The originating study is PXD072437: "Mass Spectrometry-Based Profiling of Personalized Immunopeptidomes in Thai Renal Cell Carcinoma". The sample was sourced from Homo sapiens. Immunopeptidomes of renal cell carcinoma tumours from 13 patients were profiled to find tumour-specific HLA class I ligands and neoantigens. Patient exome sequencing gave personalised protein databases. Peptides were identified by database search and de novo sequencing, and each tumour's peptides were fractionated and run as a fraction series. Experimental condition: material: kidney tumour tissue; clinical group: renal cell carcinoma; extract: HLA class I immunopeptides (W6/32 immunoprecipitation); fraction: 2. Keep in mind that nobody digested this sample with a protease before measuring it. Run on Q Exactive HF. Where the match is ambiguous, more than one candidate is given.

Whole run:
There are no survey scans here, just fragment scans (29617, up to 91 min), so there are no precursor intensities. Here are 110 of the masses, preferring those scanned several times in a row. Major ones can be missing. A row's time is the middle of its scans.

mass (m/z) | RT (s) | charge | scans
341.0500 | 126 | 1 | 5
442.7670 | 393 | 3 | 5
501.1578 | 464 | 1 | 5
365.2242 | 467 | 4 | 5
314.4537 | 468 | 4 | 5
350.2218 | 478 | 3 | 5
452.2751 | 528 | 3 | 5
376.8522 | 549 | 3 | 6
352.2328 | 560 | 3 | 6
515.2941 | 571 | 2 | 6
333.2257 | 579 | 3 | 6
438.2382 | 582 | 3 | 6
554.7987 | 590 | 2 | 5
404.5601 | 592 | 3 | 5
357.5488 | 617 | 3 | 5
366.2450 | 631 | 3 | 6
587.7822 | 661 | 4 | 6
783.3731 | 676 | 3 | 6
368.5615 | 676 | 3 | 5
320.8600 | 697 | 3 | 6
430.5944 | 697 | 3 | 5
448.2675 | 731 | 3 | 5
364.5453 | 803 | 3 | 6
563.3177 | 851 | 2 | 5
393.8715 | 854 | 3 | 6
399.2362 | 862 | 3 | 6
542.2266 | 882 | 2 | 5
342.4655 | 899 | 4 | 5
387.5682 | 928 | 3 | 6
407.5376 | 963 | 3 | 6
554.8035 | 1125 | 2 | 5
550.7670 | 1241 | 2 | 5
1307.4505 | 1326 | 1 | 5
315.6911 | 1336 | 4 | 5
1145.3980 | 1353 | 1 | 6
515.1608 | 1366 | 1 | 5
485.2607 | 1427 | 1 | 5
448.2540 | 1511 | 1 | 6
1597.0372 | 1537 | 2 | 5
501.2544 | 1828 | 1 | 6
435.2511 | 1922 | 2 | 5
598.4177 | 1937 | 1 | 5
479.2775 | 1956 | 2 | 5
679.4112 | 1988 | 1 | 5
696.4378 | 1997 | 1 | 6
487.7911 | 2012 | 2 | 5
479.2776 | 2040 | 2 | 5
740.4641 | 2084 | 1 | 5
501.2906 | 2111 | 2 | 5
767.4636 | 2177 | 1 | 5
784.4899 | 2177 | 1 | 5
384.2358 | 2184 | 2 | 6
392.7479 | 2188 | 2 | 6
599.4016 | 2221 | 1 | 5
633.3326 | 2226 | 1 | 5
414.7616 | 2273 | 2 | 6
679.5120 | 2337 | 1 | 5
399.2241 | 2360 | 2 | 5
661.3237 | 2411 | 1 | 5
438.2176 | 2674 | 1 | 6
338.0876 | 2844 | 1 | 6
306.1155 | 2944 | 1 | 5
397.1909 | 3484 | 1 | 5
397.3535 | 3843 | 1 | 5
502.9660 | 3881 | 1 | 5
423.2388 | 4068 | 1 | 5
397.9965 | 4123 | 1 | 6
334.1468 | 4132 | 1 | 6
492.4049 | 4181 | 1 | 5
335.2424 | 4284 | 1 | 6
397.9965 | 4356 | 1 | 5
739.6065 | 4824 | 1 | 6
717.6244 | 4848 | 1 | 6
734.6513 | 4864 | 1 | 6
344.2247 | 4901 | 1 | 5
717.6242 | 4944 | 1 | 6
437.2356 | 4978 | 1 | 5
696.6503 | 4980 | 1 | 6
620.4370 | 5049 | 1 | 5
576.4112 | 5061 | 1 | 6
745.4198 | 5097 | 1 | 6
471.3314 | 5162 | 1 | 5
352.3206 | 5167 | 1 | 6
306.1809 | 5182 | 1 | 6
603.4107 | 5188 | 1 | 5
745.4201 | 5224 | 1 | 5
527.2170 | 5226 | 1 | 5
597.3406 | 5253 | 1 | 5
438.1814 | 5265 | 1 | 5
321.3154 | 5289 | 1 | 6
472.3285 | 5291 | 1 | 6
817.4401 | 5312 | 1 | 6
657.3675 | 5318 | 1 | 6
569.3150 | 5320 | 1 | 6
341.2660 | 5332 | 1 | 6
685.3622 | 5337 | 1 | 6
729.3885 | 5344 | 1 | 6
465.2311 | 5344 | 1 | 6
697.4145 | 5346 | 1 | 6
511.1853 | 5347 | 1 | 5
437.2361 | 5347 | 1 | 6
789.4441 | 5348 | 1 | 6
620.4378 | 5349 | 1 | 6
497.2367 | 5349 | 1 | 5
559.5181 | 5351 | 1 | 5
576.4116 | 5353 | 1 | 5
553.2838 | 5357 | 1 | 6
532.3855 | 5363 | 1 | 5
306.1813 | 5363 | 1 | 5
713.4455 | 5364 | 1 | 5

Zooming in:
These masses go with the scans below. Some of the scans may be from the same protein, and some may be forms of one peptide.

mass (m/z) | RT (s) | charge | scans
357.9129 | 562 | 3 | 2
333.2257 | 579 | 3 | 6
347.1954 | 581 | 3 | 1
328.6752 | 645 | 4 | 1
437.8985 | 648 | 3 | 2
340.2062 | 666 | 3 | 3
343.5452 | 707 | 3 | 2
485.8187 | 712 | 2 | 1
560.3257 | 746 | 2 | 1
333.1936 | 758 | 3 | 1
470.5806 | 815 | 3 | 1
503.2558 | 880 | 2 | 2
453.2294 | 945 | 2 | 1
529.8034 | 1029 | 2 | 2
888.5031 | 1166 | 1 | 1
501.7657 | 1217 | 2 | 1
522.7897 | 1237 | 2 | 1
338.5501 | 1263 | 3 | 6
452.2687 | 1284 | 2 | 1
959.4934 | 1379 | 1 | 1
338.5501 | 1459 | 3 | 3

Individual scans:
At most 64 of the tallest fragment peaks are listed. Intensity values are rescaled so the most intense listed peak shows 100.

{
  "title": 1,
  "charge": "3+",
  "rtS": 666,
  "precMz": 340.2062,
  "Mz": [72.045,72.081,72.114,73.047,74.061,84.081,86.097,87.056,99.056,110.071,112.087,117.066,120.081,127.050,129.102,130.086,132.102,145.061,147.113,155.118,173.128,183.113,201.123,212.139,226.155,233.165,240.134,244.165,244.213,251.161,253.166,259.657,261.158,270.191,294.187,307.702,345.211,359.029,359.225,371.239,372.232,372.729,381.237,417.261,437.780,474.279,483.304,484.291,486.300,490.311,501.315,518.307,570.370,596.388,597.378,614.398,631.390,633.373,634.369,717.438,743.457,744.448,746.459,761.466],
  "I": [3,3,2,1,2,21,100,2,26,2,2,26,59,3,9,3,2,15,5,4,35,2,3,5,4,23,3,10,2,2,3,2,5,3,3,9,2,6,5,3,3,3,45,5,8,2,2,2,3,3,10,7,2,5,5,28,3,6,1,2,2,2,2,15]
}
Proposed peptide: GSLFLRTPK
How sure: firm
Source protein: L-lactate dehydrogenase A chain (LDHA, P00338)
Peaks accounted for:
y1: 147.113
y1++: 74.061
y2: 244.165
y3: 345.211
y4: 501.315
y4++: 251.161
y5: 614.398
y5++: 307.702
y6: 761.466
y6++: 381.237
y7++: 437.780
b2: 145.061
y1-H2O: 129.102
y1-NH3: 130.086
y2-H2O: 226.155
y4-H2O: 483.304
y4-NH3: 484.291
y5-H2O: 596.388
y5-NH3: 597.378
y6-H2O: 743.457
y6-H2O++: 372.232
b2-H2O: 127.050
b3-H2O: 240.134
a2: 117.066
int SL-CO: 173.128
int SL-H2O: 183.113
int SL: 201.123
int LF-CO: 233.165
int LF: 261.158
int LR: 270.191
int LRT: 371.239
int FLR: 417.261
int FLRT: 518.307
imm. K-NH3: 84.081
imm. L/I: 86.097
imm. R-NH3: 112.087
imm. F: 120.081

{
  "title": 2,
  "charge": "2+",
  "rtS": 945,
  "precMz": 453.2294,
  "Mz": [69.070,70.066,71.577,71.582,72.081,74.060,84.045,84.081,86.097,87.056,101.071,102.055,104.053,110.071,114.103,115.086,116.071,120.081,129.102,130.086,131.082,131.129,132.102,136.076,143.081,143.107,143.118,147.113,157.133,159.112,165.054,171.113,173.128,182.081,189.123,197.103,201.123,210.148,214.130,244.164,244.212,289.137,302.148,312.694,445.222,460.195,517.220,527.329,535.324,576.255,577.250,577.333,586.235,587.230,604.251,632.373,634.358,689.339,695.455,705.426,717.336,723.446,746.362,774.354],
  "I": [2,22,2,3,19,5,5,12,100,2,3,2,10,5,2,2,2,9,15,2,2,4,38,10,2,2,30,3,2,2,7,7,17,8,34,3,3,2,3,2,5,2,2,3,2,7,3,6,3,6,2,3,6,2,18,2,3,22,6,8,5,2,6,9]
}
Proposed peptide: GRMDGSLGL
How sure: firm
Source protein: Probable E3 ubiquitin-protein ligase HERC1 (HERC1, Q15751)
Peaks accounted for:
y1: 132.102
y2: 189.123
b2: 214.130
b4: 460.195
b5: 517.220
b6: 604.251
b7: 717.336
b8: 774.354
y2-H2O: 171.113
b2-NH3: 197.103
b6-H2O: 586.235
b6-NH3: 587.230
a6: 576.255
a7: 689.339
a8: 746.362
int SL-CO: 173.128
int SL: 201.123
imm. L/I: 86.097
imm. M: 104.053

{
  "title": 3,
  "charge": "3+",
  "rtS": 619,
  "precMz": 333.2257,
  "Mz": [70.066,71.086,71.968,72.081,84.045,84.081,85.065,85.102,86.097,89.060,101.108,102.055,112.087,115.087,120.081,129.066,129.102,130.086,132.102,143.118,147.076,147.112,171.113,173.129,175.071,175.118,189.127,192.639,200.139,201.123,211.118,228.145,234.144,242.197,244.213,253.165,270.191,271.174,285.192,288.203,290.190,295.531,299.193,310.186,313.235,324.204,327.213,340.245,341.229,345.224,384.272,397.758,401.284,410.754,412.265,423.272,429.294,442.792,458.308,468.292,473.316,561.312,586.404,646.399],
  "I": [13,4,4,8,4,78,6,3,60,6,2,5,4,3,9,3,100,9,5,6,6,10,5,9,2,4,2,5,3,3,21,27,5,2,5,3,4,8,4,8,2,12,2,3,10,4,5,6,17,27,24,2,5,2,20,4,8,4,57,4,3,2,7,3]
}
Proposed peptide: ARIAKGLRL
How sure: firm
Source protein: Large ribosomal subunit protein eL29 (RPL29, P47914)
Peaks accounted for:
y1: 132.102
y2: 288.203
y3: 401.284
y4: 458.308
y5: 586.404
b2: 228.145
b3: 341.229
b4: 412.265
b6++: 299.193
y2-H2O: 270.191
y2-NH3: 271.174
y5-NH3++: 285.192
b2-NH3: 211.118
b3-NH3: 324.204
b6-H2O++: 290.190
a3: 313.235
a4: 384.272
int GLR: 327.213
imm. K-NH3: 84.081
imm. L/I: 86.097
imm. K: 101.108
imm. R-NH3: 112.087

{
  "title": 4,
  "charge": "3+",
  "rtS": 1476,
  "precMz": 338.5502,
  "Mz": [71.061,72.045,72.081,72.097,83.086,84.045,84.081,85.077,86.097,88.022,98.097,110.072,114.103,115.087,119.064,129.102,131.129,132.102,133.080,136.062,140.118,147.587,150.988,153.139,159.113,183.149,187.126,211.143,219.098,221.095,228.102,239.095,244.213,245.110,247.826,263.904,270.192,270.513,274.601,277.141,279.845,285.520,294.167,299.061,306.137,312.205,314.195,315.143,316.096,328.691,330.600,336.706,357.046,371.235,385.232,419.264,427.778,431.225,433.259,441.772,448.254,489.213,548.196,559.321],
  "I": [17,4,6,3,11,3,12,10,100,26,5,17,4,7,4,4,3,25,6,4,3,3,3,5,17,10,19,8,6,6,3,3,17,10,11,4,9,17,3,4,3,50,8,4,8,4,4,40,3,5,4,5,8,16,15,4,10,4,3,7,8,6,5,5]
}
Proposed peptide: HRHKPLLI
How sure: firm
Source protein: Plectin (PLEC, Q15149)
Peaks accounted for:
y1: 132.102
b2: 294.167
b2++: 147.587
b3: 431.225
b4: 559.321
b5++: 328.691
b6++: 385.232
b7++: 441.772
b2-NH3: 277.141
b7-NH3++: 433.259
imm. K-NH3: 84.081
imm. L/I: 86.097
imm. H: 110.072

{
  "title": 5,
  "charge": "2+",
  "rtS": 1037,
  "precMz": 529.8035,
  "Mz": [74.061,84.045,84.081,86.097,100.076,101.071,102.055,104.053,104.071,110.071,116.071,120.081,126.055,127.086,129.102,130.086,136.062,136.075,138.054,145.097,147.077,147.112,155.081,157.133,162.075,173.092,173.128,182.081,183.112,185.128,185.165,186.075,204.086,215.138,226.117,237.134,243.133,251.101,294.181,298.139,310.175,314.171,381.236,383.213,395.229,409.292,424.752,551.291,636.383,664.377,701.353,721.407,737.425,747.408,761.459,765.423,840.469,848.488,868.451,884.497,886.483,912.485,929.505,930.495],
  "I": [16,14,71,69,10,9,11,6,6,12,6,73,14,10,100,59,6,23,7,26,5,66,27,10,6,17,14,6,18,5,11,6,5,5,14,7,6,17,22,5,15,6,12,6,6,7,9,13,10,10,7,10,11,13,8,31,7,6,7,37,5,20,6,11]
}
Proposed peptide: [Gln->pyro-Glu]-QVSPRITFK
How sure: firm
Source protein: Proton myo-inositol cotransporter (SLC2A13, Q96QE2)
Peaks accounted for:
y1: 147.112
y2: 294.181
y3: 395.229
y6: 761.459
y6++: 381.236
y7: 848.488
y7++: 424.752
b3: 298.139
b5: 551.291
b6: 664.377
b7: 765.423
b7++: 383.213
b8: 912.485
y1-H2O: 129.102
y1-NH3: 130.086
b7-H2O: 747.408
a1: 84.045
a2: 183.112
a6: 636.383
a7: 737.425
a8: 884.497
int IT: 215.138
imm. T: 74.061
imm. K-NH3: 84.081
imm. L/I: 86.097
imm. Q: 101.071
imm. F: 120.081

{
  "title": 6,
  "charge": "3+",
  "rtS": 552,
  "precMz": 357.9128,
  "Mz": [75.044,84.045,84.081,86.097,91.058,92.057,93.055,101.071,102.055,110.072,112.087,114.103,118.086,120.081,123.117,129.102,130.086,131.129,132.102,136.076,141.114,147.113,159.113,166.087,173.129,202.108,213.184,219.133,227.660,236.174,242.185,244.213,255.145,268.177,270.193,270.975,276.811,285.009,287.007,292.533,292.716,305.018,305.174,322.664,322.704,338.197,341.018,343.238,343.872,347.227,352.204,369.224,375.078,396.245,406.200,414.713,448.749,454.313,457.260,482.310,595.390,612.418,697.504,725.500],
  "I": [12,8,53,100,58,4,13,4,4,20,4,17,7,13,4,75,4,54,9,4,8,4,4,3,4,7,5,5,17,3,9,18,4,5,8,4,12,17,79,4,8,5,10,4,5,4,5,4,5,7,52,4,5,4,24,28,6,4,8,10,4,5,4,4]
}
Proposed peptide: KRTLLIKTV
How sure: good
Peaks accounted for:
y1: 118.086
y2: 219.133
y3: 347.227
b5: 612.418
b6: 725.500
b2-NH3: 268.177
b3-NH3: 369.224
b4-NH3: 482.310
b5-NH3: 595.390
a6: 697.504
imm. K-NH3: 84.081
imm. L/I: 86.097
imm. R-NH3: 112.087

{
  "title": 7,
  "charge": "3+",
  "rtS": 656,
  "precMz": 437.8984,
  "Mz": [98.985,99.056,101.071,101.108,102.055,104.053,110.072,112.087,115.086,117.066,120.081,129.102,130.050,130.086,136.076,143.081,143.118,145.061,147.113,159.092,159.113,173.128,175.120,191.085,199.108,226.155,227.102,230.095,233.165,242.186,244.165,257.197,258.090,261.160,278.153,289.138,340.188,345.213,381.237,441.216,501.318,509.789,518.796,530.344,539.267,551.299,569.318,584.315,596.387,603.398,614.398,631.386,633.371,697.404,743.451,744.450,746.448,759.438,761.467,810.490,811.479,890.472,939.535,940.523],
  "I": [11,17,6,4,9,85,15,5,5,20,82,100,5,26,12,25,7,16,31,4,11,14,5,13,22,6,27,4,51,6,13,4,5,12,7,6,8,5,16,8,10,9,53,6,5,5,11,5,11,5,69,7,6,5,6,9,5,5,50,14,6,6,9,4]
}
Proposed peptide: GSMPELKKYMK
How sure: firm
Source protein: Leucine--tRNA ligase, cytoplasmic (LARS1, Q9P2J5)
Peaks accounted for:
y1: 147.113
y2: 278.153
y3: 441.216
y5: 697.404
y6: 810.490
y7: 939.535
y8++: 518.796
y9++: 584.315
b2: 145.061
y1-H2O: 129.102
y1-NH3: 130.086
y4-H2O: 551.299
y8-H2O++: 509.789
b3-H2O: 258.090
a2: 117.066
int PEL: 340.188
int PELKKY: 759.438
imm. K: 101.108
imm. E: 102.055
imm. M: 104.053
imm. Y: 136.076

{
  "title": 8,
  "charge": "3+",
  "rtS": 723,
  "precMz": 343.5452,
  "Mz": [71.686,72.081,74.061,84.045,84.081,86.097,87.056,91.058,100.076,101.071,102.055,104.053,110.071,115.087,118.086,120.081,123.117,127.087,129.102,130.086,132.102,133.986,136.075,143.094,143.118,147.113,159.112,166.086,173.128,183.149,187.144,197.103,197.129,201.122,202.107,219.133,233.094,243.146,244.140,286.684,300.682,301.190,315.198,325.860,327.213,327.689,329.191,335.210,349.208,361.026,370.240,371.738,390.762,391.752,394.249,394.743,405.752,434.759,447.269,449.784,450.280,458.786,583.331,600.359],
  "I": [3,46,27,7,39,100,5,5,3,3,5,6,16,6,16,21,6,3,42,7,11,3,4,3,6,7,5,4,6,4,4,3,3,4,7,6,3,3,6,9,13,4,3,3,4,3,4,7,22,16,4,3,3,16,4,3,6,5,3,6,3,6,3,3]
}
Proposed peptide: RRSSIPITV
How sure: firm
Source protein: DNA replication licensing factor MCM5 (MCM5, P33992)
Peaks accounted for:
y1: 118.086
y2: 219.133
b4++: 244.140
b5: 600.359
b5++: 300.682
b6++: 349.208
b7++: 405.752
y1-H2O: 100.076
y2-H2O: 201.122
b5-NH3: 583.331
b8-H2O++: 447.269
imm. V: 72.081
imm. T: 74.061
imm. L/I: 86.097

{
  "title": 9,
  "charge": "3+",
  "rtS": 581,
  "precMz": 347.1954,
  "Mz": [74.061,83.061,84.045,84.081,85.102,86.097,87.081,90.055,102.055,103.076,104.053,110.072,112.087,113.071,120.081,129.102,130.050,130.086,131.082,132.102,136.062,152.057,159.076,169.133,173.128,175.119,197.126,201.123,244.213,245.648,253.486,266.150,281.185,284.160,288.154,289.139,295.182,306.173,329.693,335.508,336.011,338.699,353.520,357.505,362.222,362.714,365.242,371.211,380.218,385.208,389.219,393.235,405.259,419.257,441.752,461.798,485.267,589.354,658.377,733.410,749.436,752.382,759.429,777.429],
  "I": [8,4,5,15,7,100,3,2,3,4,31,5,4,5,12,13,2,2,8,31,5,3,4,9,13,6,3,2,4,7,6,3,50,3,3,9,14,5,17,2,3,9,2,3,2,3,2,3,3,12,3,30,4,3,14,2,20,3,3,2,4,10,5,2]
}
Proposed peptide: RVHPVSTMI
How sure: firm
Source protein: L-lactate dehydrogenase A chain (LDHA, P00338)
Peaks accounted for:
y1: 132.102
b3: 393.235
b4++: 245.648
b5: 589.354
b5++: 295.182
b6++: 338.699
b7: 777.429
b7++: 389.219
b2-NH3++: 120.081
b6-H2O: 658.377
b6-H2O++: 329.693
b7-H2O: 759.429
b7-H2O++: 380.218
a3: 365.242
a7: 749.436
int PV-CO: 169.133
int PV: 197.126
int PVS-H2O: 266.150
int PVS: 284.160
int VST: 288.154
int PVST: 385.208
imm. T: 74.061
imm. L/I: 86.097
imm. M: 104.053
imm. H: 110.072
imm. R-NH3: 112.087

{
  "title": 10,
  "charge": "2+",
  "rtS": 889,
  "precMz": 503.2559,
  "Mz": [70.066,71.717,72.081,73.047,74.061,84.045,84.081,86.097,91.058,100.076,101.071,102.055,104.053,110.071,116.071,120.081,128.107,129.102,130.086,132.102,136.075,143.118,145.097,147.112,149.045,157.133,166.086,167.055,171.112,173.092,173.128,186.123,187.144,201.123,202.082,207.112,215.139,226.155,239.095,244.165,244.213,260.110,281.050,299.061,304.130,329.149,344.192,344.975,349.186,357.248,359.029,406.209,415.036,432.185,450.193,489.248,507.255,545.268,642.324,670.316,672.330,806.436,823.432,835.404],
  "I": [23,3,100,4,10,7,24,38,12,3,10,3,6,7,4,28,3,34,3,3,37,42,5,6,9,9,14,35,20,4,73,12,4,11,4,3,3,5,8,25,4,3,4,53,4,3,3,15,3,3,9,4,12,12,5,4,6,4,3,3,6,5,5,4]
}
Proposed peptide: VAYGKGTYF
How sure: good
Source protein: Protein mono-ADP-ribosyltransferase PARP14 (PARP14, Q460N5)
Peaks accounted for:
y1: 166.086
y2: 329.149
y6: 672.330
y7: 835.404
b2: 171.112
a2: 143.118
int GKGT: 344.192
int YGK: 349.186
int YGKG: 406.209
imm. V: 72.081
imm. T: 74.061
imm. K-NH3: 84.081
imm. F: 120.081
imm. Y: 136.075

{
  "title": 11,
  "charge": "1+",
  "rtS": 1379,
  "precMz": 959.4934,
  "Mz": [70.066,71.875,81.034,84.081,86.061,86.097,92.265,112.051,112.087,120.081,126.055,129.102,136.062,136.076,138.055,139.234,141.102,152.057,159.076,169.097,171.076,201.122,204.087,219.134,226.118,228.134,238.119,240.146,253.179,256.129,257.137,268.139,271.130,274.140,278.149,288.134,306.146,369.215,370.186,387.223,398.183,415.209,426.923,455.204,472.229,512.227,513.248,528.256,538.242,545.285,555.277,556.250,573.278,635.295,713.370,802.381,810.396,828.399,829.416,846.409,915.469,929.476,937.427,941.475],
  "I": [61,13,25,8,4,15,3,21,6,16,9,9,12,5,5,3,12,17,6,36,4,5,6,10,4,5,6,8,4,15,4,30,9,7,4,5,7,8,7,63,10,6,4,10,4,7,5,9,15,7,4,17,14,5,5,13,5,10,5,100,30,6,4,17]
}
Proposed peptide: [Gln->pyro-Glu]-QRFGTPASL
How sure: firm
Source protein: FYN-binding protein 1 (FYB1, O15117)
Peaks accounted for:
y2: 219.134
y4: 387.223
y6: 545.285
b2: 268.139
b3: 415.209
b4: 472.229
b5: 573.278
b8: 828.399
y2-H2O: 201.122
y4-H2O: 369.215
b4-NH3: 455.204
b5-NH3: 556.250
b8-H2O: 810.396
a2: 240.146
precursor-H2O: 941.475
int GTP-H2O: 238.119
int GTP: 256.129
int FGT-H2O: 288.134
int FGT: 306.146
imm. P: 70.066
imm. L/I: 86.097
imm. R-NH3: 112.087
imm. F: 120.081

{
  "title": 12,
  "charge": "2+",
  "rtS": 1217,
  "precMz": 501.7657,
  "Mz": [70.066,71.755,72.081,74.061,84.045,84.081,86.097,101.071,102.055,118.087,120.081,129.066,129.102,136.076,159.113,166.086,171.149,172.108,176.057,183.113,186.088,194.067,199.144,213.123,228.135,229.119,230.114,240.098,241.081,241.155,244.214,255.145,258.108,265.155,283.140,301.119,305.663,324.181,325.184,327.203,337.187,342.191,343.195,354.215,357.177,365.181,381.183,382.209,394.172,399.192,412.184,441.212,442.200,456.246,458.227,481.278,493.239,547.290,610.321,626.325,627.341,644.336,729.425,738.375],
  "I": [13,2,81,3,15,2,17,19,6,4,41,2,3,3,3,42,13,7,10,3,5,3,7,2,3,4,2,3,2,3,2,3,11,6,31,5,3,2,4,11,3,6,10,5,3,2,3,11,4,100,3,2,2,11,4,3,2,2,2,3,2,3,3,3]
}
Proposed peptide: VVQEPGQVF
How sure: firm
Source protein: Exportin-6 (XPO6, Q96QU8)
Peaks accounted for:
y1: 166.086
y2: 265.155
y5: 547.290
b2: 199.144
b3: 327.203
b4: 456.246
b6: 610.321
b7: 738.375
a2: 171.149
int PGQ: 283.140
int VQE: 357.177
int PGQV: 382.209
int QEPG: 412.184
imm. P: 70.066
imm. V: 72.081
imm. E-H2O: 84.045
imm. Q: 101.071
imm. E: 102.055
imm. F: 120.081

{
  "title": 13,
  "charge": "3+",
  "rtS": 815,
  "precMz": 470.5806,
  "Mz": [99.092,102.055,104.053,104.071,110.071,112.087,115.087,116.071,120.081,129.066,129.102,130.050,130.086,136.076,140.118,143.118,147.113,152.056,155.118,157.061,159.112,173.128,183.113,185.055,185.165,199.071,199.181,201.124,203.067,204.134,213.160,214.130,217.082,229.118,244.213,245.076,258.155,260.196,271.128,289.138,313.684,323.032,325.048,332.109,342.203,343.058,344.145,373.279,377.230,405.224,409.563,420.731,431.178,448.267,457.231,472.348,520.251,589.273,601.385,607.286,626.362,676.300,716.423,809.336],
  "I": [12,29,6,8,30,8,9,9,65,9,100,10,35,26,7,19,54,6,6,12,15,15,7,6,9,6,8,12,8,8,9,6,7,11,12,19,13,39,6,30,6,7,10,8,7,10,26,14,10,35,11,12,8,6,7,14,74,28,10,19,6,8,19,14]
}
Proposed peptide: RTFDSSDEVILK
How sure: firm
Source protein: Histone lysine demethylase PHF8 (PHF8, Q9UPP1)
Peaks accounted for:
y1: 147.113
y2: 260.196
y3: 373.279
y4: 472.348
y5: 601.385
y6: 716.423
b2: 258.155
b3: 405.224
b4: 520.251
b5: 607.286
b7: 809.336
y1-H2O: 129.102
y1-NH3: 130.086
b5-H2O: 589.273
b6-H2O: 676.300
a3: 377.230
int DS-H2O: 185.055
int VI-CO: 185.165
int EV-CO: 201.124
int DS: 203.067
int VI: 213.160
int DE-CO: 217.082
int EV: 229.118
int DE: 245.076
int SDE: 332.109
int EVI: 342.203
int DEV: 344.145
int SDEV: 431.178
int DEVI: 457.231
imm. E: 102.055
imm. R-NH3: 112.087
imm. F: 120.081

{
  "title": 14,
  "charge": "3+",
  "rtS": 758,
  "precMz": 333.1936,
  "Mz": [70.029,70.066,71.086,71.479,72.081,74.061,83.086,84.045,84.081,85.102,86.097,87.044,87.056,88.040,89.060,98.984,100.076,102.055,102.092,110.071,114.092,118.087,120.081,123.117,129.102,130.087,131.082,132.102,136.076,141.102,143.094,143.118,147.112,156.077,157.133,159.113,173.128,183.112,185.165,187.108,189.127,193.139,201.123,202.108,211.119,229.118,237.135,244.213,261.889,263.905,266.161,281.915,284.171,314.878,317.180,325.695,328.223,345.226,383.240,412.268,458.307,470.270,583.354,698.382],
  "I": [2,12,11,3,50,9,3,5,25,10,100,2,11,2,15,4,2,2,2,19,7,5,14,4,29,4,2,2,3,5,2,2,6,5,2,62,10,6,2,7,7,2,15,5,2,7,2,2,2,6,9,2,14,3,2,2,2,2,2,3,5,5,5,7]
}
Proposed peptide: SVLDLSVHK
How sure: firm
Source protein: PR domain zinc finger protein 2 (PRDM2, Q13029)
Peaks accounted for:
y1: 147.112
y1++: 74.061
y2: 284.171
y3: 383.240
y4: 470.270
y5: 583.354
y6: 698.382
b2: 187.108
y1-H2O: 129.102
y1-NH3: 130.087
y2-H2O: 266.161
a2: 159.113
int LS-CO: 173.128
int LS-H2O: 183.112
int LS: 201.123
int LD: 229.118
int VH: 237.135
imm. V: 72.081
imm. K-NH3: 84.081
imm. L/I: 86.097
imm. D: 88.040
imm. H: 110.071

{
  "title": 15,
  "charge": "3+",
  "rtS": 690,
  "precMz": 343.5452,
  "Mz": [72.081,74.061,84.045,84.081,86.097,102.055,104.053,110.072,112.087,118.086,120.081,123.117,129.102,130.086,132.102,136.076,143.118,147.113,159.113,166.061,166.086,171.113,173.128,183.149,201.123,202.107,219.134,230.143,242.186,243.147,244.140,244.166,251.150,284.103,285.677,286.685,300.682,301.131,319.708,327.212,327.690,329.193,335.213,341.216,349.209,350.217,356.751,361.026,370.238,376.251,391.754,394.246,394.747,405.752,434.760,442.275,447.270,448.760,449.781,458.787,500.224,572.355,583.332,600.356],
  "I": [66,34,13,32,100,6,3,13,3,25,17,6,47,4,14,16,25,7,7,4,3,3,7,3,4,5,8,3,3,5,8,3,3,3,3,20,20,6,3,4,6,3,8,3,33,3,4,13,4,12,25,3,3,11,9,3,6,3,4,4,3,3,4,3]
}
Same precursor as scan 8. The peaks in common include scan 8's b4++, b5, b5++, b6++, b7++, y1 and y2.
Proposed peptide: RRSSIPITV
How sure: firm
Source protein: DNA replication licensing factor MCM5 (MCM5, P33992)
Peaks accounted for:
y1: 118.086
y2: 219.134
b4++: 244.140
b5: 600.356
b5++: 300.682
b6++: 349.209
b7++: 405.752
y2-H2O: 201.123
b5-NH3: 583.332
b8-H2O++: 447.270
imm. V: 72.081
imm. T: 74.061
imm. L/I: 86.097
imm. R-NH3: 112.087

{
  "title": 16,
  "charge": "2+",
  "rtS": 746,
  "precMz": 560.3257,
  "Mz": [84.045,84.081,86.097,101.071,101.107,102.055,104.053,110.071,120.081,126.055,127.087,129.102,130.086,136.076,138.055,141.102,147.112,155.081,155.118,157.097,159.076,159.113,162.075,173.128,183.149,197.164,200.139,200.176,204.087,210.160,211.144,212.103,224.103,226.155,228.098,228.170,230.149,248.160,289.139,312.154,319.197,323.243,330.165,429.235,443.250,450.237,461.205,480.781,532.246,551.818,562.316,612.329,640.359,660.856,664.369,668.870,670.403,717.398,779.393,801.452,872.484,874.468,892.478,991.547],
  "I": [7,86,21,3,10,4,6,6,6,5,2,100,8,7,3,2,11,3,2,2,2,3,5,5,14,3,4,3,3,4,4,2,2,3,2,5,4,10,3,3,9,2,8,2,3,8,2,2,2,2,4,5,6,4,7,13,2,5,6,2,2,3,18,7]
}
Proposed peptide: KVLDTIMATK
How sure: firm
Source protein: Protein mono-ADP-ribosyltransferase PARP14 (PARP14, Q460N5)
Peaks accounted for:
y1: 147.112
y2: 248.160
y3: 319.197
y4: 450.237
y6: 664.369
y7: 779.393
y8: 892.478
y9: 991.547
b2: 228.170
b7: 801.452
b8: 872.484
y1-H2O: 129.102
y1-NH3: 130.086
y2-H2O: 230.149
y8-H2O: 874.468
b2-H2O: 210.160
b2-NH3: 211.144
b3-H2O: 323.243
a1: 101.107
a2: 200.176
int LDT-H2O: 312.154
int LDT: 330.165
int VLDT: 429.235
int LDTI: 443.250
int DTIM: 461.205
imm. K-NH3: 84.081
imm. L/I: 86.097
imm. M: 104.053

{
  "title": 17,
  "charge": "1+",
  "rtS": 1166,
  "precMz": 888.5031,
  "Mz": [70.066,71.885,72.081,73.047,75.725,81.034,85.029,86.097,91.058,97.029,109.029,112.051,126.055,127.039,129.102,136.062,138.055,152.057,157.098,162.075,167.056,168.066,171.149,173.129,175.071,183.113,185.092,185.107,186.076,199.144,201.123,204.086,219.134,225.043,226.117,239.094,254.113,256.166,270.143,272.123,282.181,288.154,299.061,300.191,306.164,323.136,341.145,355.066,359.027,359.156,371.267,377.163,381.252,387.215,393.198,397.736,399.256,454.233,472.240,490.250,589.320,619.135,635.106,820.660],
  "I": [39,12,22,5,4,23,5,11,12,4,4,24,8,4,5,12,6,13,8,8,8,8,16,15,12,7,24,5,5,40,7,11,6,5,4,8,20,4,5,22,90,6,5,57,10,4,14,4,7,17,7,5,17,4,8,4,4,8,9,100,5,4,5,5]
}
Proposed peptide: VVTVPSSSL
How sure: firm
Source protein: Immunoglobulin gamma-1 heavy chain (P0DOX5) (or a close relative)
Peaks accounted for:
y2: 219.134
y3: 306.164
y4: 393.198
y5: 490.250
y6: 589.320
b2: 199.144
b3: 300.191
b4: 399.256
y2-H2O: 201.123
y3-H2O: 288.154
y5-H2O: 472.240
b4-H2O: 381.252
a2: 171.149
a4: 371.267
int PS-CO: 157.098
int SS: 175.071
int PS: 185.092
int PSS-H2O: 254.113
int PSS: 272.123
int PSSS: 359.156
imm. P: 70.066
imm. V: 72.081
imm. L/I: 86.097

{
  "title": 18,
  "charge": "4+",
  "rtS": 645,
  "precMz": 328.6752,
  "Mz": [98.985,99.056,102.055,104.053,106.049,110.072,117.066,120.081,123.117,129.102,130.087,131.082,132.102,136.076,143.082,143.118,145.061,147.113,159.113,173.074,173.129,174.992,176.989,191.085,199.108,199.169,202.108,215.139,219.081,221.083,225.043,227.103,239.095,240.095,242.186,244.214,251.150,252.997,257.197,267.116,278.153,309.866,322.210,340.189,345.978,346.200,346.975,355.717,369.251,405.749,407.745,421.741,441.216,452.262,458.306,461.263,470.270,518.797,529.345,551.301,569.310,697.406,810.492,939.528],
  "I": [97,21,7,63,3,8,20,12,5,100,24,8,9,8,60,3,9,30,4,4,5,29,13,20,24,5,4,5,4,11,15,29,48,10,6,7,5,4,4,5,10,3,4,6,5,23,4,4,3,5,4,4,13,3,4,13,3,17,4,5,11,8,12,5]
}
The same neutral mass as scan 7, at another charge and at about the same time. Recurring here: scan 7's b2, y1, y2, y3, y5, y6, y7 and y8++.
Proposed peptide: GSMPELKKYMK
How sure: firm
Source protein: Leucine--tRNA ligase, cytoplasmic (LARS1, Q9P2J5)
Peaks accounted for:
y1: 147.113
y2: 278.153
y3: 441.216
y4: 569.310
y5: 697.406
y6: 810.492
y6++: 405.749
y7: 939.528
y7++: 470.270
y8++: 518.797
y8+++: 346.200
b2: 145.061
y1-H2O: 129.102
y1-NH3: 130.087
y4-H2O: 551.301
y7-H2O++: 461.263
a2: 117.066
int PEL: 340.189
imm. E: 102.055
imm. M: 104.053
imm. Y: 136.076

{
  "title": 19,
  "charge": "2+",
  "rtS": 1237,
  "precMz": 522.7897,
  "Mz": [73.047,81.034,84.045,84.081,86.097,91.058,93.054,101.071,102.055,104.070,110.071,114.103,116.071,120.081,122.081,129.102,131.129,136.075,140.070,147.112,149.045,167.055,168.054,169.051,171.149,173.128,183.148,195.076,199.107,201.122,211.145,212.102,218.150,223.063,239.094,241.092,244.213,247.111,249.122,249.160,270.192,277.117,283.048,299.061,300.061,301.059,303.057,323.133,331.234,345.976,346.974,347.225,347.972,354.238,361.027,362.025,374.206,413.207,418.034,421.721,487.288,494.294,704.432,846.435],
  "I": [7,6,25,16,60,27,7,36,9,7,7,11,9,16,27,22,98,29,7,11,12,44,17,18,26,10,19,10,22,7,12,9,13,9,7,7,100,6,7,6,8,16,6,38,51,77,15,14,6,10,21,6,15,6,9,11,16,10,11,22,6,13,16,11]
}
Proposed peptide: [Gln->pyro-Glu]-QTQPIYLAK
How sure: firm
Source protein: Ras GTPase-activating-like protein IQGAP3 (IQGAP3, Q86VI3)
Peaks accounted for:
y1: 147.112
y2: 218.150
y3: 331.234
y4: 494.294
y6: 704.432
y1-H2O: 129.102
y2-NH3: 201.122
b2-H2O: 195.076
b3-H2O: 323.133
a1: 84.045
imm. K-NH3: 84.081
imm. L/I: 86.097
imm. Q: 101.071
imm. Y: 136.075

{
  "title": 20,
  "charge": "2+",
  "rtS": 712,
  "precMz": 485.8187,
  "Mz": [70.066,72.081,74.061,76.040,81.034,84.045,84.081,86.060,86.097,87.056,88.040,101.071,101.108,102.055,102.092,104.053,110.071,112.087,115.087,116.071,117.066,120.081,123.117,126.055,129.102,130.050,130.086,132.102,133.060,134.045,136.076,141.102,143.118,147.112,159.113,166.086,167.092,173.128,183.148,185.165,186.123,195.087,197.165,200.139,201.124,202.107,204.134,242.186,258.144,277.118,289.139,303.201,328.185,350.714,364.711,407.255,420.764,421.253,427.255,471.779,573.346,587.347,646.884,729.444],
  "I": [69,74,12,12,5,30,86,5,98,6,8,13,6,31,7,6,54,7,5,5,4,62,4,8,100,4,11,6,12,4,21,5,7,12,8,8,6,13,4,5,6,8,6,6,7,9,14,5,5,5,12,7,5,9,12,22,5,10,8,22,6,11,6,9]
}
Proposed peptide: KIVDVIVGK
How sure: good
Source protein: MSL complex subunit 3 (MSL3, Q8N5Y2)
Peaks accounted for:
y1: 147.112
y2: 204.134
y3: 303.201
y7: 729.444
b2: 242.186
y1-H2O: 129.102
y1-NH3: 130.086
y2-H2O: 186.123
a1: 101.108
int IVD: 328.185
int IVDV: 427.255
imm. V: 72.081
imm. K-NH3: 84.081
imm. L/I: 86.097
imm. D: 88.040

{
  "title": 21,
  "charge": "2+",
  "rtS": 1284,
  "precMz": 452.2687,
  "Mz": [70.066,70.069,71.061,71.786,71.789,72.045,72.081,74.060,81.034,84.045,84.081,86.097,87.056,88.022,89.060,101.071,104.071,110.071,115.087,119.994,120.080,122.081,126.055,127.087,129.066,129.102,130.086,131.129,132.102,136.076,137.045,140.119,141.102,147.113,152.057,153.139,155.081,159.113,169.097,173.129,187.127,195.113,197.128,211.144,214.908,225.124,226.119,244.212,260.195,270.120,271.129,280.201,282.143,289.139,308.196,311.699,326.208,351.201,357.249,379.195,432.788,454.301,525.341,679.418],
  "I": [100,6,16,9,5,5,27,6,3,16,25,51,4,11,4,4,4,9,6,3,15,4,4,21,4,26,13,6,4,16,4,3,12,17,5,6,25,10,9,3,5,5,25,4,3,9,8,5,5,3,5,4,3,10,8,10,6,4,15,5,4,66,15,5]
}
Proposed peptide: [Gln->pyro-Glu]-QIGPAPPLK
How sure: firm
Source protein: Multifunctional protein CAD (CAD, P27708)
Peaks accounted for:
y1: 147.113
y2: 260.195
y3: 357.249
y4: 454.301
y5: 525.341
y6++: 311.699
y7: 679.418
b2: 225.124
b3: 282.143
b4: 379.195
y1-H2O: 129.102
y1-NH3: 130.086
a1: 84.045
a2: 197.128
a4: 351.201
int GP-CO: 127.087
int PA-CO: 141.102
int GP: 155.081
int PA: 169.097
int PP: 195.113
int PL: 211.144
int GPA: 226.119
int PPL: 308.196
imm. P: 70.066
imm. K-NH3: 84.081
imm. L/I: 86.097
imm. Q: 101.071

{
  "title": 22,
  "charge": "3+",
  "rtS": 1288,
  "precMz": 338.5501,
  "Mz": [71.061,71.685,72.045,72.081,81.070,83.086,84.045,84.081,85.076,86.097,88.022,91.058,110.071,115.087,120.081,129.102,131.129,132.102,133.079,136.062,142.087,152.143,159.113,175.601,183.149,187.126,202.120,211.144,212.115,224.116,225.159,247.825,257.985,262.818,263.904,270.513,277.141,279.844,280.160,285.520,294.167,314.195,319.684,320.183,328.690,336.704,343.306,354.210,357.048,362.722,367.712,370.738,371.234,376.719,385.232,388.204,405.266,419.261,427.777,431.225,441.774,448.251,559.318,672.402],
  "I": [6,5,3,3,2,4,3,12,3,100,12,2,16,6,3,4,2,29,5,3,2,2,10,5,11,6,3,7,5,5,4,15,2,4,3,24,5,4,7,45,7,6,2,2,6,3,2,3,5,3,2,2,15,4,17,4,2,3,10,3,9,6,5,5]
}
The same precursor as scan 4, but 3 min earlier. The peaks in common include scan 4's b2, b3, b4, b5++, b6++, b7++ and y1.
Proposed peptide: HRHKPLLI
How sure: firm
Source protein: Plectin (PLEC, Q15149)
Peaks accounted for:
y1: 132.102
b2: 294.167
b3: 431.225
b4: 559.318
b5++: 328.690
b6++: 385.232
b7++: 441.774
b2-NH3: 277.141
b5-H2O++: 319.684
b6-NH3++: 376.719
int PL-CO: 183.149
int PL: 211.144
imm. K-NH3: 84.081
imm. L/I: 86.097
imm. H: 110.071

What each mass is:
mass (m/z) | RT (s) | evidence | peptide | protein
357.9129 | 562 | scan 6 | KRTLLIKTV | -
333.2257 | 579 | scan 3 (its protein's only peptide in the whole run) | ARIAKGLRL | RPL29 (rests on one peptide)
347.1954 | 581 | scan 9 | RVHPVSTMI | LDHA
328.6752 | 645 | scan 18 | GSMPELKKYMK | LARS1
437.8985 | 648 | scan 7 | GSMPELKKYMK | LARS1
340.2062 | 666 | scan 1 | GSLFLRTPK | LDHA
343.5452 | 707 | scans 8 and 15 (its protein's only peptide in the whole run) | RRSSIPITV | MCM5 (rests on one peptide)
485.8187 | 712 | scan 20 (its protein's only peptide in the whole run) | KIVDVIVGK | MSL3 (rests on one peptide)
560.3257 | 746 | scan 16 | KVLDTIMATK | PARP14
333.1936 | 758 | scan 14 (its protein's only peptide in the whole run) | SVLDLSVHK | PRDM2 (rests on one peptide)
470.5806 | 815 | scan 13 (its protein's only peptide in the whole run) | RTFDSSDEVILK | PHF8 (rests on one peptide)
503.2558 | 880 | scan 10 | VAYGKGTYF | PARP14
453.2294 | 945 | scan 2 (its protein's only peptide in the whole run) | GRMDGSLGL | HERC1 (rests on one peptide)
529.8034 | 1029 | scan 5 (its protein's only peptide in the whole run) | [Gln->pyro-Glu]-QVSPRITFK | SLC2A13 (rests on one peptide)
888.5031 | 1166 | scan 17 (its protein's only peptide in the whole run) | VVTVPSSSL | Immunoglobulin gamma-1 heavy chain (P0DOX5) (or a close relative) (rests on one peptide)
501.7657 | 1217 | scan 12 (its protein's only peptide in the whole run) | VVQEPGQVF | XPO6 (rests on one peptide)
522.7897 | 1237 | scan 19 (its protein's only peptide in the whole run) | [Gln->pyro-Glu]-QTQPIYLAK | IQGAP3 (rests on one peptide)
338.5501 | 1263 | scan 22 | HRHKPLLI | PLEC
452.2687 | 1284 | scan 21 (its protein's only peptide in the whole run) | [Gln->pyro-Glu]-QIGPAPPLK | CAD (rests on one peptide)
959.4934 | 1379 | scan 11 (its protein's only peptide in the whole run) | [Gln->pyro-Glu]-QRFGTPASL | FYB1 (rests on one peptide)
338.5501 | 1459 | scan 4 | HRHKPLLI | PLEC

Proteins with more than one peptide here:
- Scans 1 and 9: 2 peptides of L-lactate dehydrogenase A chain (LDHA, P00338). These scans cover residues 68-76 and 269-277 of its 332 residues.
- Scans 10 and 16: 2 peptides of Protein mono-ADP-ribosyltransferase PARP14 (PARP14, Q460N5). These scans cover residues 278-287 and 1707-1715 of its 1801 residues.